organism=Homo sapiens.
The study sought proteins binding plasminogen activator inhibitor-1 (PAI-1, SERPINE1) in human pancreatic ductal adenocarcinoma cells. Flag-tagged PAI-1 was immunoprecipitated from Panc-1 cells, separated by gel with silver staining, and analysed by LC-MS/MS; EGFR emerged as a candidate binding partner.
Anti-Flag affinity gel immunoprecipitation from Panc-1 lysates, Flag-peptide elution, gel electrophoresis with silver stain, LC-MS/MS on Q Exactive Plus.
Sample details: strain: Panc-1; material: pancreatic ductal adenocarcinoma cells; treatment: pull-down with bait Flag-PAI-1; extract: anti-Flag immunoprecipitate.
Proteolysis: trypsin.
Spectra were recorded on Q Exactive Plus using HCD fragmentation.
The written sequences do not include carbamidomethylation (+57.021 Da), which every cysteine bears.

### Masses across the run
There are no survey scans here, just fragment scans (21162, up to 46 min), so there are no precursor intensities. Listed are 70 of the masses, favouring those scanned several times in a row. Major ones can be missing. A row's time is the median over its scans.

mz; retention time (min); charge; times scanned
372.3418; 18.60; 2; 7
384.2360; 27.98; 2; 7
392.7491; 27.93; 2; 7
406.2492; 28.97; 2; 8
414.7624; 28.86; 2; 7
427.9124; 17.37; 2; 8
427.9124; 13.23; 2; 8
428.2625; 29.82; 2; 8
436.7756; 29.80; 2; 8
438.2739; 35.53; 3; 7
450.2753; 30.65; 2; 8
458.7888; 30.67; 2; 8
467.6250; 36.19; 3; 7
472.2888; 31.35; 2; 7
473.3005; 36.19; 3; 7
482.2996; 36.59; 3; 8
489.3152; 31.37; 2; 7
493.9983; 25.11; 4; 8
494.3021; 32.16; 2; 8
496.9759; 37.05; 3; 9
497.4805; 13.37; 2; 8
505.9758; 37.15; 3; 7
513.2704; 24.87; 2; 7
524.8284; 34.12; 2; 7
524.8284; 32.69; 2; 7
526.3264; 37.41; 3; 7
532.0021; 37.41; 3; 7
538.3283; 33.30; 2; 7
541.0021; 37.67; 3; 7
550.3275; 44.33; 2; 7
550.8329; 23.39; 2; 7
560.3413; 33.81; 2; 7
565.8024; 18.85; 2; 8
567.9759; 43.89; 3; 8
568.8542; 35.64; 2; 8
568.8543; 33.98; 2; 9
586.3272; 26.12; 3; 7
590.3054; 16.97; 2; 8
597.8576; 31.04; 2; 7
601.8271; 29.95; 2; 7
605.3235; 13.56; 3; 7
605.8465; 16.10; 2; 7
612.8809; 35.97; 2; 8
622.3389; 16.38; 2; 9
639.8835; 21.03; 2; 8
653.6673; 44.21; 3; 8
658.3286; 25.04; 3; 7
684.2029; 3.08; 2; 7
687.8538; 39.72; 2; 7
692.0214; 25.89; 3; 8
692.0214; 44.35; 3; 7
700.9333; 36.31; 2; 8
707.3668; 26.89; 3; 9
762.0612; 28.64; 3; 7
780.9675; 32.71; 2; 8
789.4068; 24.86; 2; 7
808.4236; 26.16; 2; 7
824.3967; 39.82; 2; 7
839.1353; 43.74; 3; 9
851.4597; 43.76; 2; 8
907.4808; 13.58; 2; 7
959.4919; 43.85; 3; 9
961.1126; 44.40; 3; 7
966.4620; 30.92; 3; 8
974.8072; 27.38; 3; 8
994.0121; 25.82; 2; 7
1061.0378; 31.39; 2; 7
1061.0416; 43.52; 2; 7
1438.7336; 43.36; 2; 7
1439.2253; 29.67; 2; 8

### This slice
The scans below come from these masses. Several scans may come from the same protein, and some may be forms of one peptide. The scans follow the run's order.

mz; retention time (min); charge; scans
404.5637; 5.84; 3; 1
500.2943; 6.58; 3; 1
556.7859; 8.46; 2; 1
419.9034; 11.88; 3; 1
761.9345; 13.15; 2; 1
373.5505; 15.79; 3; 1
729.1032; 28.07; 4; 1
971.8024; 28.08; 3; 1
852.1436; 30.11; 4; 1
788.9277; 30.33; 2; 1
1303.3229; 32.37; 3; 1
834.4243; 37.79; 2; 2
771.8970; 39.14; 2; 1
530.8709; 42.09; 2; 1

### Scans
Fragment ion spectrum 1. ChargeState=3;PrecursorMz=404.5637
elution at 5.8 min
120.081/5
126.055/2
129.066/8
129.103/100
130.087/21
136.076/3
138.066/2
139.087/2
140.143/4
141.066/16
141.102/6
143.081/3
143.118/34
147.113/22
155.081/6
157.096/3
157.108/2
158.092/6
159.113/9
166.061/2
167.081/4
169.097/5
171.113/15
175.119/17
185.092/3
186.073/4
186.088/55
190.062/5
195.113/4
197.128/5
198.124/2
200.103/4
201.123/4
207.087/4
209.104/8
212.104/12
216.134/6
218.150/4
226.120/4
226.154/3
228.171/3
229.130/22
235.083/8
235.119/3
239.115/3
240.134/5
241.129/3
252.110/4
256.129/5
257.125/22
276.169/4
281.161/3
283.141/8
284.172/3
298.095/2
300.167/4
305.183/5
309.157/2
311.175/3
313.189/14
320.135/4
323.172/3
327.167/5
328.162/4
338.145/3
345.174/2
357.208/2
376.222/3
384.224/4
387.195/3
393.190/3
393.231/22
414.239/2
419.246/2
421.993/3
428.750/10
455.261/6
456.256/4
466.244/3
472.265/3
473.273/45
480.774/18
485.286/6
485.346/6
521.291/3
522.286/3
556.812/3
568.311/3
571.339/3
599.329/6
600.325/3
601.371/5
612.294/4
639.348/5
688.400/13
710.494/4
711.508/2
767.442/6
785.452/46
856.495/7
Candidates:
1) VAGGAAPSKPASAK	firm
Fragment ions:
129.10,y(1)-H2O
130.09,y(1)-NH3
143.12,a(2)
147.11,y(1)
171.11,b(2)
186.09,internal AGG
200.10,internal GAA
201.12,y(2)-NH3
218.15,y(2)
240.13,internal AAP
256.13,internal APS
257.13,internal AGGA
305.18,y(3)
313.19,internal PSK
327.17,internal AAPS
376.22,y(4)
384.22,y(8)-H2O²⁺
393.23,y(8)²⁺
428.75,y(9)²⁺
455.26,y(5)-H2O
473.27,y(5)
521.29,y(12)²⁺
556.81,y(13)²⁺
568.31,internal PSKPAS
601.37,y(6)
688.40,y(7)
767.44,y(8)-H2O
785.45,y(8)
856.50,y(9)

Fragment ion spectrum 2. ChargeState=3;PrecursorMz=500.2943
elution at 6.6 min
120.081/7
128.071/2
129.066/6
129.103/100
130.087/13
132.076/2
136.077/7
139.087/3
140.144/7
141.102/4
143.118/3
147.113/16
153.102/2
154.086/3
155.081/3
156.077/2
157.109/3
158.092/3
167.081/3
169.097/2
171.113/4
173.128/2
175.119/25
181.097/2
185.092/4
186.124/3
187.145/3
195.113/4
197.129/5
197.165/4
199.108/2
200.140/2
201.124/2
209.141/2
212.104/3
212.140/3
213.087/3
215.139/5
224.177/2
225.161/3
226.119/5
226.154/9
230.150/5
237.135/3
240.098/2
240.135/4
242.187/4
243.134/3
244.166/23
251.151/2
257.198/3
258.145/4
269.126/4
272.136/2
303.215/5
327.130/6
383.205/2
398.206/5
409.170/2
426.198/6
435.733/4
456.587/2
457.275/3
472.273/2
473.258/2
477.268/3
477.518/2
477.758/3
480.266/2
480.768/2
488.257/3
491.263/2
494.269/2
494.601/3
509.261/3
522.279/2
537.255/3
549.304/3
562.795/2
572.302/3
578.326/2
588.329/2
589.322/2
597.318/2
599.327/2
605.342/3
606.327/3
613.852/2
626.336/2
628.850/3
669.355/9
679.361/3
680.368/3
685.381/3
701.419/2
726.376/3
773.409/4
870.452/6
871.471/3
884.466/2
Candidates:
1) KLETTKKPDNVPK as its M+1 isotope	firm
Fragment ions:
129.10,y(1)-H2O
130.09,y(1)-NH3
147.11,y(1)
224.18,b(2)-H2O
225.16,b(2)-NH3
226.15,y(2)-H2O
242.19,b(2)
244.17,y(2)
457.28,y(4)
472.27,b(4)
572.30,y(5)
578.33,b(10)²⁺
628.85,y(11)²⁺
669.36,y(6)
685.38,y(12)²⁺
701.42,b(6)

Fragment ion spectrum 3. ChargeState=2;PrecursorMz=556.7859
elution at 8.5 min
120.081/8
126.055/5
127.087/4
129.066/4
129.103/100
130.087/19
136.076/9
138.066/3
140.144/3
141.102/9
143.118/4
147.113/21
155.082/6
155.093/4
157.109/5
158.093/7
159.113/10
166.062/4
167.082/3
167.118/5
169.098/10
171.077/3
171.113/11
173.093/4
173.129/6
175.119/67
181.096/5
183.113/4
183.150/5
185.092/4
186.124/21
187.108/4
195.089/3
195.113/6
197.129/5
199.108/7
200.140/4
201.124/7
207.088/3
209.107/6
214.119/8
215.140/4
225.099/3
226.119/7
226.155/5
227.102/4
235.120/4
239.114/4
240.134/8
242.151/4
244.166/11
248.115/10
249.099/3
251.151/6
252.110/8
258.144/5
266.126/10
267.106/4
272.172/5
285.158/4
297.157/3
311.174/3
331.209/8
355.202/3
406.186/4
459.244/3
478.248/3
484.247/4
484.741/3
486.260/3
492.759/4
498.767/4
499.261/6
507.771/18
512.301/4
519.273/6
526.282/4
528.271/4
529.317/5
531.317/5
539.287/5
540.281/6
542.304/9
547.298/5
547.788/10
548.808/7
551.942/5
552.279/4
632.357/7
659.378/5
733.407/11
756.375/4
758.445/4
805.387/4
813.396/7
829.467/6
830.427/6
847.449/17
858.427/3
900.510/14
Candidates:
1) GAHNTIICAR	firm
Fragment ions:
129.07,b(2)
157.11,y(1)-H2O
158.09,y(1)-NH3
175.12,y(1)
248.12,b(3)-H2O
266.13,b(3)
406.19,y(3)
484.25,y(8)-NH3²⁺
492.76,y(8)²⁺
519.27,y(4)
528.27,y(9)²⁺
632.36,y(5)
733.41,y(6)
830.43,y(7)-NH3
847.45,y(7)

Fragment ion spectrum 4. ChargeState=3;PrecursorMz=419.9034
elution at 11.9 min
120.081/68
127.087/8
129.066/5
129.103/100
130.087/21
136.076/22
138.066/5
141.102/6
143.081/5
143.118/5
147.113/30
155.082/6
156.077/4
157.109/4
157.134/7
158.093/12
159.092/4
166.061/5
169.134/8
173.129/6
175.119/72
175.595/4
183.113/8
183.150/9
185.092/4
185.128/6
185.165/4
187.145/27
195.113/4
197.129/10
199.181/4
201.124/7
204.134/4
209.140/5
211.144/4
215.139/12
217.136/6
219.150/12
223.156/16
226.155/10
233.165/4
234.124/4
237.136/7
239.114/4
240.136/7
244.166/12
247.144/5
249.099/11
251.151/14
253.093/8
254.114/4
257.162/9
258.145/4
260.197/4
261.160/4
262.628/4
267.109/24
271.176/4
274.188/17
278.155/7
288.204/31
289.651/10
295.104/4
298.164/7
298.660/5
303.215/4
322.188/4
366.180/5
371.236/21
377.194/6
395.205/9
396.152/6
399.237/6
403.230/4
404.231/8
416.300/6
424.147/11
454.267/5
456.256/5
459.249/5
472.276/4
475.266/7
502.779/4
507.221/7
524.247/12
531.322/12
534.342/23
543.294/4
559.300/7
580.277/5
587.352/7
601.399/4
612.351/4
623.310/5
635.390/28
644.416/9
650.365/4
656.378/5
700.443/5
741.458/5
Candidates:
1) KEHEVTIFVR	firm
Fragment ions:
120.08,imm(F)
157.11,y(1)-H2O
158.09,y(1)-NH3
175.12,y(1)
240.14,b(2)-H2O
254.11,b(4)-NH3²⁺
257.16,y(2)-NH3
258.15,b(2)
262.63,b(4)²⁺
274.19,y(2)
366.18,internal HEV
377.19,b(3)-H2O
395.21,b(3)
396.15,internal EHE
404.23,y(3)-NH3
507.22,b(4)-NH3
524.25,b(4)
534.34,y(4)
623.31,b(5)
635.39,y(5)

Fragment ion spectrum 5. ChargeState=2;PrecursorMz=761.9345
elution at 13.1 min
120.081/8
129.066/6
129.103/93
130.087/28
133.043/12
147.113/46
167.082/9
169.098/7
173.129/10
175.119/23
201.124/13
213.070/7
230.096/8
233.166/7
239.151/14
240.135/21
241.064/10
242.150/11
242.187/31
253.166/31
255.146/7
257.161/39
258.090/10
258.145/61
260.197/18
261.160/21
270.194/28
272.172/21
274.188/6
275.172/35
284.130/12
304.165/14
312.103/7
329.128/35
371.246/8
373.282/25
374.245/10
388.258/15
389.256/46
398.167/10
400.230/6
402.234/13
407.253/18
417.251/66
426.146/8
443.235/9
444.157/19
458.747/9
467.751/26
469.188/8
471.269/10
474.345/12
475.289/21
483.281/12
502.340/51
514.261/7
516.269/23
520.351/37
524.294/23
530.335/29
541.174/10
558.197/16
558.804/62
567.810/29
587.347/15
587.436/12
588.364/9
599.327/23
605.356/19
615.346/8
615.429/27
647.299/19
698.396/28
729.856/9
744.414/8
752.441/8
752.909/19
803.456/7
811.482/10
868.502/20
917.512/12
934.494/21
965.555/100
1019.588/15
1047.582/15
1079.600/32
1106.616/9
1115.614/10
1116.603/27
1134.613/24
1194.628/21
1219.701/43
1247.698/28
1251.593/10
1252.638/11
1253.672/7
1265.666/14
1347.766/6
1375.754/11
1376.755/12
Candidates:
1) LRHPTPTMLSIQK as its M+1 isotope	firm
Fragment ions:
129.10,y(1)-H2O
130.09,y(1)-NH3
147.11,y(1)
253.17,b(2)-NH3
257.16,y(2)-H2O
258.15,y(2)-NH3
270.19,b(2)
275.17,y(2)
388.26,y(3)
402.23,b(7)²⁺
407.25,b(3)
443.24,internal PTML
458.75,b(8)-H2O²⁺
467.75,b(8)²⁺
475.29,y(4)
524.29,b(9)²⁺
558.80,b(10)-H2O²⁺
567.81,b(10)²⁺
587.35,b(5)-H2O
605.36,b(5)
615.35,b(11)-H2O²⁺
803.46,b(7)
917.51,y(8)
934.49,b(8)
1019.59,a(9)
1047.58,b(9)
1106.62,a(10)
1115.61,y(10)
1116.60,b(10)-H2O
1134.61,b(10)
1219.70,a(11)
1247.70,b(11)
1347.77,a(12)
1375.75,b(12)
1376.76,b(12)+i

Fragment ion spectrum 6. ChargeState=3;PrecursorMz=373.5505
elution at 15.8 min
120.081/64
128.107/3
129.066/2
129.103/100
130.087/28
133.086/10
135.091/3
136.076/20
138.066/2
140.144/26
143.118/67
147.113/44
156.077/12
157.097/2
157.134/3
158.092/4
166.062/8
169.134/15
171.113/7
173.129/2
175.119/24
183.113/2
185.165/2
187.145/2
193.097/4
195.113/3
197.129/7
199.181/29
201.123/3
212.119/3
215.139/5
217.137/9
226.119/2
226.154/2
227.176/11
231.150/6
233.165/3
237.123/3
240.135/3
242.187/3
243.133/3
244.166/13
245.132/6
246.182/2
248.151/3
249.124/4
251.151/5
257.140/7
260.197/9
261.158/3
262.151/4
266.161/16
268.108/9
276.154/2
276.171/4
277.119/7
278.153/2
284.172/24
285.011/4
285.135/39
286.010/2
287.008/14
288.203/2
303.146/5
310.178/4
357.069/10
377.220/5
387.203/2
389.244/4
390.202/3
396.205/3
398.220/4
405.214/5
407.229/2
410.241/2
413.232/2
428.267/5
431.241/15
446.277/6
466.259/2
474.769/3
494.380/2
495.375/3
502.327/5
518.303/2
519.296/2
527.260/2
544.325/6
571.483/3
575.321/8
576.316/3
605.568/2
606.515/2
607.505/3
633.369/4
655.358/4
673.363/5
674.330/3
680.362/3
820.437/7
Candidates:
1) GIKFEIFHK	firm
Fragment ions:
120.08,imm(F)
129.10,y(1)-H2O
130.09,y(1)-NH3
143.12,a(2)
147.11,y(1)
171.11,b(2)
266.16,y(2)-H2O
284.17,y(2)
387.20,internal KFE-H2O
390.20,internal FEI
398.22,internal IFH
405.21,internal KFE
413.23,y(3)-H2O
428.27,b(4)-H2O
431.24,y(3)
446.28,b(4)
466.26,y(7)-NH3²⁺
474.77,y(7)²⁺
527.26,internal EIFH
544.33,y(4)
575.32,b(5)
655.36,y(5)-H2O
673.36,y(5)
820.44,y(6)

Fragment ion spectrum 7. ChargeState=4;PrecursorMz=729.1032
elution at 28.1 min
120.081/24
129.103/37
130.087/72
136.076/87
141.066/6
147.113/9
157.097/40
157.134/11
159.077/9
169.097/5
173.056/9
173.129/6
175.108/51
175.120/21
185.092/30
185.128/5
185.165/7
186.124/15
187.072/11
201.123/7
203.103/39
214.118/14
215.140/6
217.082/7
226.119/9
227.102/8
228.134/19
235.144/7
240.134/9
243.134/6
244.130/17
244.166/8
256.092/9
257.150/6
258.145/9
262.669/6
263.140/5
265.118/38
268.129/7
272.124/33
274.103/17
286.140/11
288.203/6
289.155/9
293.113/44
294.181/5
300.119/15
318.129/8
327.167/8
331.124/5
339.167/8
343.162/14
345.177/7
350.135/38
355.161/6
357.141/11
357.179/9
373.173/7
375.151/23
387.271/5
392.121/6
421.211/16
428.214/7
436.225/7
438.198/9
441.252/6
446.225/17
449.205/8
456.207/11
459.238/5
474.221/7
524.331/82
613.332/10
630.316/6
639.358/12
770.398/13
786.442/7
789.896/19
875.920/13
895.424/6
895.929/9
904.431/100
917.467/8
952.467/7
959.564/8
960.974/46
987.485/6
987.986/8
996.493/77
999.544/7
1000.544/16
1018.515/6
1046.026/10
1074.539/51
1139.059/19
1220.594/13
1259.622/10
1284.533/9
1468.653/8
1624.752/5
Candidates:
1) TTDGVYEGVAIGGDRYPGSTFMDHVLR	firm
Fragment ions:
120.08,imm(F)
129.10,internal GV-CO
136.08,imm(Y)
157.10,internal GV
157.13,internal AI-CO
159.08,internal EG-CO
173.06,internal DG
175.11,a(2)
175.12,y(1)
185.09,b(2)-H2O
185.13,internal AI
187.07,internal EG
203.10,b(2)
217.08,internal TD
228.13,internal GVA
235.14,internal VY-CO
256.09,internal TDG-H2O
262.67,y(4)²⁺
263.14,internal VY
265.12,internal YE-CO
268.13,internal EGV-H2O
272.12,internal DGV
274.10,internal TDG
286.14,internal EGV
288.20,y(2)
293.11,internal YE
300.12,b(3)-H2O
318.13,b(3)
343.16,internal IGGD
350.14,internal YEG
357.14,b(4)-H2O
357.18,internal EGVA
373.17,internal TDGV
375.15,b(4)
387.27,y(3)
446.23,a(5)
449.21,internal GVYE
456.21,b(5)-H2O
459.24,y(7)²⁺
474.22,b(5)
524.33,y(4)
630.32,y(11)²⁺
639.36,y(5)
770.40,y(6)
789.90,y(13)²⁺
875.92,y(15)²⁺
895.42,y(16)-H2O²⁺
895.93,b(18)-H2O²⁺
904.43,y(16)²⁺
917.47,y(7)
952.47,y(17)-NH3²⁺
960.97,y(17)²⁺
987.49,y(18)-H2O²⁺
987.99,y(18)-NH3²⁺
996.49,y(18)²⁺
1018.52,y(8)
1046.03,y(19)²⁺
1074.54,y(20)²⁺
1139.06,y(21)²⁺
1259.62,y(11)

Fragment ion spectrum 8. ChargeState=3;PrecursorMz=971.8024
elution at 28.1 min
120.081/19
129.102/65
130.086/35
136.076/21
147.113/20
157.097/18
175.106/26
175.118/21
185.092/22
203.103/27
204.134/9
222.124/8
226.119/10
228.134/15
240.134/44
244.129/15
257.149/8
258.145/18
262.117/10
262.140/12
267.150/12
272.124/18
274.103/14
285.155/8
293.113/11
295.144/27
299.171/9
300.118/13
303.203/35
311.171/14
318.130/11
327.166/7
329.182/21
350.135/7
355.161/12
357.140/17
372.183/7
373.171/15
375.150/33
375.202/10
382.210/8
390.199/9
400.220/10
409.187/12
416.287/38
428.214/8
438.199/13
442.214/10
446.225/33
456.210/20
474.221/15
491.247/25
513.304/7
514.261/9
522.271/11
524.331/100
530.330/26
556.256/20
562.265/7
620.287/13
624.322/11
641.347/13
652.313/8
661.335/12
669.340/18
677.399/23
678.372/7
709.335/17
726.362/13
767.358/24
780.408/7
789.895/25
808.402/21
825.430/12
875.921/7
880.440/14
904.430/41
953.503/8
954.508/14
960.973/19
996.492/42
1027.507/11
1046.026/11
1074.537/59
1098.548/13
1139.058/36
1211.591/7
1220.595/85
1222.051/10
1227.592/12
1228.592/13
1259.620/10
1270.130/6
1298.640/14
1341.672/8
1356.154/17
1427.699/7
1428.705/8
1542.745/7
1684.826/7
Same neutral mass as scan 7, in a different charge state and at about the same time. The peaks in common include scan 7's y(13)²⁺, y(15)²⁺, y(16)²⁺, y(17)²⁺, y(18)²⁺, y(19)²⁺, y(20)²⁺ and y(21)²⁺.
Candidates:
1) TTDGVYEGVAIGGDRYPGSTFMDHVLR	firm
Fragment ions:
120.08,imm(F)
129.10,internal GV-CO
136.08,imm(Y)
157.10,internal GV
175.11,a(2)
175.12,y(1)
185.09,b(2)-H2O
203.10,b(2)
228.13,internal GVA
272.12,internal DGV
274.10,internal TDG
293.11,internal YE
299.17,internal AIGG
300.12,b(3)-H2O
318.13,b(3)
350.14,internal YEG
357.14,b(4)-H2O
373.17,internal TDGV
375.15,b(4)
446.23,a(5)
456.21,b(5)-H2O
474.22,b(5)
524.33,y(4)
789.90,y(13)²⁺
875.92,y(15)²⁺
904.43,y(16)²⁺
960.97,y(17)²⁺
996.49,y(18)²⁺
1046.03,y(19)²⁺
1074.54,y(20)²⁺
1139.06,y(21)²⁺
1211.59,y(22)-H2O²⁺
1259.62,y(11)
1270.13,y(23)²⁺
1298.64,y(24)²⁺
1356.15,y(25)²⁺
Probably mixed in: EKAANSLEAFIFETQDK [z=2] - y(1) 147.11, b(2) 258.15, y(2) 262.14, b(3) 329.18, y(3) 390.20, b(4) 400.22, y(4) 491.25, b(5) 514.26, y(5) 620.29, y(6) 767.36, y(7) 880.44, y(8) 1027.51, y(9) 1098.55, y(10) 1227.59, y(12) 1427.70

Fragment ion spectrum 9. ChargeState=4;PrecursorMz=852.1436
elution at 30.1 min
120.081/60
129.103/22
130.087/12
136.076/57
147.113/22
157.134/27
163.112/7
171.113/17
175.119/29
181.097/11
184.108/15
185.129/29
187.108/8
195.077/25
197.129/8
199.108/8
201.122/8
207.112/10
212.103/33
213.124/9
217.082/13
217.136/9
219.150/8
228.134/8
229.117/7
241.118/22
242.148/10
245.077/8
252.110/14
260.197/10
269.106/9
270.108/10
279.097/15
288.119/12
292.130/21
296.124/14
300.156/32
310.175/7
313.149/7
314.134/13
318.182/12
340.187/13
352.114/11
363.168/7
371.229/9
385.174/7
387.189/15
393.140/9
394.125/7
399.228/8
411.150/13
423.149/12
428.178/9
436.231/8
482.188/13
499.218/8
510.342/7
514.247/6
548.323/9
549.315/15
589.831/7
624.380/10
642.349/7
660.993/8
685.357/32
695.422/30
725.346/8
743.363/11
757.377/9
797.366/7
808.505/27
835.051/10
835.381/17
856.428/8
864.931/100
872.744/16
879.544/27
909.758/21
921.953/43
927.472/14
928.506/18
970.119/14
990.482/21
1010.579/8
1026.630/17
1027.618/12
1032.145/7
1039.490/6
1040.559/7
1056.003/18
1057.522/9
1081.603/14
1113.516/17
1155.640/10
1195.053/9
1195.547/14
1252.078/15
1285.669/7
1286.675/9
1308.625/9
Candidates:
1) NPTDAYQLNYDMHNPFDICAASYRPIYR	firm
Fragment ions:
120.08,imm(F)
136.08,imm(Y)
175.12,y(1)
184.11,a(2)
195.08,b(2)-NH3
212.10,b(2)
270.11,internal TDA-H2O
288.12,internal TDA
296.12,b(3)-NH3
313.15,b(3)
314.13,internal PTD
363.17,internal AYQ
385.17,internal PTDA
393.14,internal NYD
411.15,b(4)-NH3
428.18,b(4)
482.19,b(5)-NH3
499.22,b(5)
548.32,y(4)
685.36,y(11)²⁺
835.05,y(20)³⁺
835.38,y(20)³⁺+i
864.93,y(14)²⁺
872.74,y(21)³⁺
921.95,y(15)²⁺
990.48,y(16)²⁺
1056.00,y(17)²⁺
1113.52,y(18)²⁺
1195.05,y(19)²⁺
1195.55,y(19)²⁺+i
1252.08,y(20)²⁺
Probably mixed in: LADVDKDGLLDDEEFALANHLIK [z=3] - y(1) 147.11, b(2) 185.13, y(2) 260.20, b(3) 300.16, y(4) 510.34, y(5) 624.38, b(6) 642.35, y(6) 695.42, b(7) 757.38, y(7) 808.51, y(8) 879.54, b(10) 1040.56

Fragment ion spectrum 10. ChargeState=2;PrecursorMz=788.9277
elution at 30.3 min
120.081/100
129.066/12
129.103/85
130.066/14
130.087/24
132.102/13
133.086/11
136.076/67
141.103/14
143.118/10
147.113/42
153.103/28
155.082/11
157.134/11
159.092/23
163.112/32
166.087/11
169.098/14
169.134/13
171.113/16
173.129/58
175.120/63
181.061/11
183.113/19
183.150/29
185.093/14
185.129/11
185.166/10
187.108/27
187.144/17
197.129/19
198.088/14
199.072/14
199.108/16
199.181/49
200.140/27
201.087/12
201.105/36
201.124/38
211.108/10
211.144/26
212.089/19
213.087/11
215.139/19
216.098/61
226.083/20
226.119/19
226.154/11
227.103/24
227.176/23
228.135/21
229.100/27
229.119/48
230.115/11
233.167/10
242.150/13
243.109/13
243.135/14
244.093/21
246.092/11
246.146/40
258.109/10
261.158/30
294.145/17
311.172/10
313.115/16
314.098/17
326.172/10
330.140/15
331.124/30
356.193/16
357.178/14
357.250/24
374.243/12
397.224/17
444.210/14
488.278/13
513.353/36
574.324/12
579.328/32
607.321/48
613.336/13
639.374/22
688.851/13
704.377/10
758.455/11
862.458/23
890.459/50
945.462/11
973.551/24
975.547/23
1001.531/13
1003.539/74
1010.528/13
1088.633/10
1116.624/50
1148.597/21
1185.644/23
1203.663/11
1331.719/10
Candidates:
1) LLQDHPWLLSQNL	firm
Fragment ions:
132.10,y(1)
159.09,imm(W)
199.18,a(2)
227.18,b(2)
228.14,y(2)-H2O
229.12,y(2)-NH3
246.15,y(2)
330.14,internal SQN
356.19,y(3)-H2O
357.18,y(3)-NH3
397.22,internal PWL
444.21,y(4)-NH3
574.32,y(5)
579.33,a(5)
607.32,b(5)
704.38,b(6)
862.46,a(7)
890.46,b(7)
975.55,a(8)
1003.54,b(8)
1088.63,a(9)
1116.62,b(9)
1185.64,b(10)-H2O
1203.66,b(10)
1331.72,b(11)

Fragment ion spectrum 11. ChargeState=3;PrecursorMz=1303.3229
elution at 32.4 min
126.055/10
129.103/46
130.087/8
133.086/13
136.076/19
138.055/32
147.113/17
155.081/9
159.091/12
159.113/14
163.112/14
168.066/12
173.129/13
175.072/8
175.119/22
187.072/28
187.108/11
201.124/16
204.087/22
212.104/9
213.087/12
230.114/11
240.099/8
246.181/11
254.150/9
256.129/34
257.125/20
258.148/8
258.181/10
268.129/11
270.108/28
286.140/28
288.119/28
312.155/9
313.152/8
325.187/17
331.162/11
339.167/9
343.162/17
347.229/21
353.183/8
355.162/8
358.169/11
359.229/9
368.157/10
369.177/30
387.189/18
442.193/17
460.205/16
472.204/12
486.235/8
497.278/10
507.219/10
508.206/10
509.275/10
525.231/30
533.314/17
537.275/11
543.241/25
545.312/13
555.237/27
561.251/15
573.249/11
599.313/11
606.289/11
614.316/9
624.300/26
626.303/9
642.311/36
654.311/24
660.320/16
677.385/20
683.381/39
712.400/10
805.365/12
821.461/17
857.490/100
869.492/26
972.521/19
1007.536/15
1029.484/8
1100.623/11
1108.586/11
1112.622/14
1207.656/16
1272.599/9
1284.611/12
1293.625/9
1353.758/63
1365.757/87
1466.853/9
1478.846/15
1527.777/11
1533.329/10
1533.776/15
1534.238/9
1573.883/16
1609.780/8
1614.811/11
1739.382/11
Candidates: no confident match

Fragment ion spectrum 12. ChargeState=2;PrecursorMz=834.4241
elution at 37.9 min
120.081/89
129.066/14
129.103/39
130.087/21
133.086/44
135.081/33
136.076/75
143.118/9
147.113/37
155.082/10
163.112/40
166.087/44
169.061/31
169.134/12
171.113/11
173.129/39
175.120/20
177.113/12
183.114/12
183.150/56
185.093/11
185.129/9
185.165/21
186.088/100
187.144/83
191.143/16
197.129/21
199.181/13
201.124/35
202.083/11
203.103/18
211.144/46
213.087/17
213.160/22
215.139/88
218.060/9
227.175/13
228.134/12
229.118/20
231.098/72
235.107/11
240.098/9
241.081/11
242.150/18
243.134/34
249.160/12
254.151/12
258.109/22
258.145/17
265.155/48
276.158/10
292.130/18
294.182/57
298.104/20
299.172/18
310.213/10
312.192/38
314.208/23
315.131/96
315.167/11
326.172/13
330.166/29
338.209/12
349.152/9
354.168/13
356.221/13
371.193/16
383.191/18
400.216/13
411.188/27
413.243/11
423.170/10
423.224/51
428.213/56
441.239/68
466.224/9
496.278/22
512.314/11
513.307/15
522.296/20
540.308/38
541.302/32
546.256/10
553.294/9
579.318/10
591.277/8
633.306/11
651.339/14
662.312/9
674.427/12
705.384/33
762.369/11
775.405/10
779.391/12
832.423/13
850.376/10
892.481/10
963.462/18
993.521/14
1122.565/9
Candidates:
1) GQELIYAGMPITEVF	firm
Fragment ions:
120.08,imm(F)
136.08,imm(Y)
166.09,y(1)
169.06,b(2)-NH3
186.09,b(2)
265.16,y(2)
292.13,internal YAG
294.18,internal PIT-H2O
298.10,b(3)-NH3
312.19,internal PIT
315.13,b(3)
330.17,internal TEV
338.21,internal ELI-H2O
356.22,internal ELI
371.19,internal QEL
411.19,b(4)-NH3
423.17,internal YAGM
428.21,b(4)
441.24,internal PITE
513.31,a(5)
541.30,b(5)
705.38,y(6)
775.41,b(7)
832.42,b(8)
963.46,b(9)

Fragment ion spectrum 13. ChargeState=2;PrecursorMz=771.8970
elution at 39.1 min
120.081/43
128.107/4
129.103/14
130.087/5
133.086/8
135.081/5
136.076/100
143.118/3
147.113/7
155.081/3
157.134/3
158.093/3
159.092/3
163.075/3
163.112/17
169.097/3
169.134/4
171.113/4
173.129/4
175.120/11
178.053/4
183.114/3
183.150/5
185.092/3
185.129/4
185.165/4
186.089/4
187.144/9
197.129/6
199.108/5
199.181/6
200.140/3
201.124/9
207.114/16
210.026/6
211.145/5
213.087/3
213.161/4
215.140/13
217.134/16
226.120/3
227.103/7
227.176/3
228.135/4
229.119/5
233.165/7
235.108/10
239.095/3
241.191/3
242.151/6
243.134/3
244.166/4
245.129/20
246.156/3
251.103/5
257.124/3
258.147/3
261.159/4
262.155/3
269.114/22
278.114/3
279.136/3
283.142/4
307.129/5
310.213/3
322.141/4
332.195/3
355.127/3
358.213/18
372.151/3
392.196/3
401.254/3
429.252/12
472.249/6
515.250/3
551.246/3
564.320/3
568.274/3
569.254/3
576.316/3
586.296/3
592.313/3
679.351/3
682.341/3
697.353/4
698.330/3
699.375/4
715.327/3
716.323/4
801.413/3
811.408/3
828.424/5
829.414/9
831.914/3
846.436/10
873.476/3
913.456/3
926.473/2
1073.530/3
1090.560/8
Candidates:
1) LTLDNAAFPFLAYS	fair
Fragment ions:
120.08,imm(F)
136.08,imm(Y)
187.14,a(2)
197.13,b(2)-H2O
215.14,b(2)
251.10,y(2)-H2O
257.12,internal NAA
269.11,y(2)
310.21,b(3)-H2O
322.14,y(3)-H2O
332.20,internal FLA
358.21,internal PFL
372.15,internal DNAA
392.20,internal FPF
429.25,internal PFLA
592.31,internal PFLAY
679.35,y(6)-H2O
682.34,b(7)-NH3
697.35,y(6)
699.38,b(7)
828.42,b(8)-H2O
829.41,b(8)-NH3
846.44,b(8)
1073.53,b(10)-NH3
1090.56,b(10)

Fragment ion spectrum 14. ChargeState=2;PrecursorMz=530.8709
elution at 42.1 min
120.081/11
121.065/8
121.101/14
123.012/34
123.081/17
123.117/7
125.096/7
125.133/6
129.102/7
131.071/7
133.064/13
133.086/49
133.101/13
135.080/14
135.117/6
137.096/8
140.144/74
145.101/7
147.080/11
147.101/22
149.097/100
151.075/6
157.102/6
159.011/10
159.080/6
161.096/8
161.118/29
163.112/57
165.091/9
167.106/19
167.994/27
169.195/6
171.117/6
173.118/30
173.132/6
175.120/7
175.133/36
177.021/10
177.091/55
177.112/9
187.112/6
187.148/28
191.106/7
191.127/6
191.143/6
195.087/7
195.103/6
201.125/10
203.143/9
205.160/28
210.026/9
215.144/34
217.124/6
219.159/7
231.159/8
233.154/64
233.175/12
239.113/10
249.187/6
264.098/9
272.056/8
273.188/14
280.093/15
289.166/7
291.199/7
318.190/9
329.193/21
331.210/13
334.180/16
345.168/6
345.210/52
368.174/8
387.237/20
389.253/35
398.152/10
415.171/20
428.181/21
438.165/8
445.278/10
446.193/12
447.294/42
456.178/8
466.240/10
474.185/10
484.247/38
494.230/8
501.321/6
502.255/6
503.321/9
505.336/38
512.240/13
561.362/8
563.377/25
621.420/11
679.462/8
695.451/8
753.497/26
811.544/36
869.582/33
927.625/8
Candidates: no peptide assigned

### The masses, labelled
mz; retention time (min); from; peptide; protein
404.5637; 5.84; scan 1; VAGGAAPSKPASAK; NOLC1
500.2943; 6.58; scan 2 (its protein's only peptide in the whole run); KLETTKKPDNVPK as its M+1 isotope; RNF20 (rests on one peptide)
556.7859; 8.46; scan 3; GAHNTIICAR; ACLY
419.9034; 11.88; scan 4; KEHEVTIFVR; ACLY
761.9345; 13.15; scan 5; LRHPTPTMLSIQK as its M+1 isotope; TCERG1
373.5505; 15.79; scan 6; GIKFEIFHK; CC2D1B
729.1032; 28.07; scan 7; TTDGVYEGVAIGGDRYPGSTFMDHVLR; ACLY
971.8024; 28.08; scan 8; TTDGVYEGVAIGGDRYPGSTFMDHVLR; ACLY
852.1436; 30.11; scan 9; NPTDAYQLNYDMHNPFDICAASYRPIYR; COPA
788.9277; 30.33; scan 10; LLQDHPWLLSQNL; ACLY
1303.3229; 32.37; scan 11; unlabelled; -
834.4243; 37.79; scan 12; GQELIYAGMPITEVF; ACLY
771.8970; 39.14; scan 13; LTLDNAAFPFLAYS (uncertain); TFRC, if the peptide is right
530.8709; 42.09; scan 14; unlabelled; -

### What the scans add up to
- Scans 3, 4, 7, 8, 10 and 12: 5 peptides of ATP-citrate synthase (ACLY, P53396). These scans cover residues 43-55, 369-378, 677-703, 849-863 and 906-915 of its 1101 residues.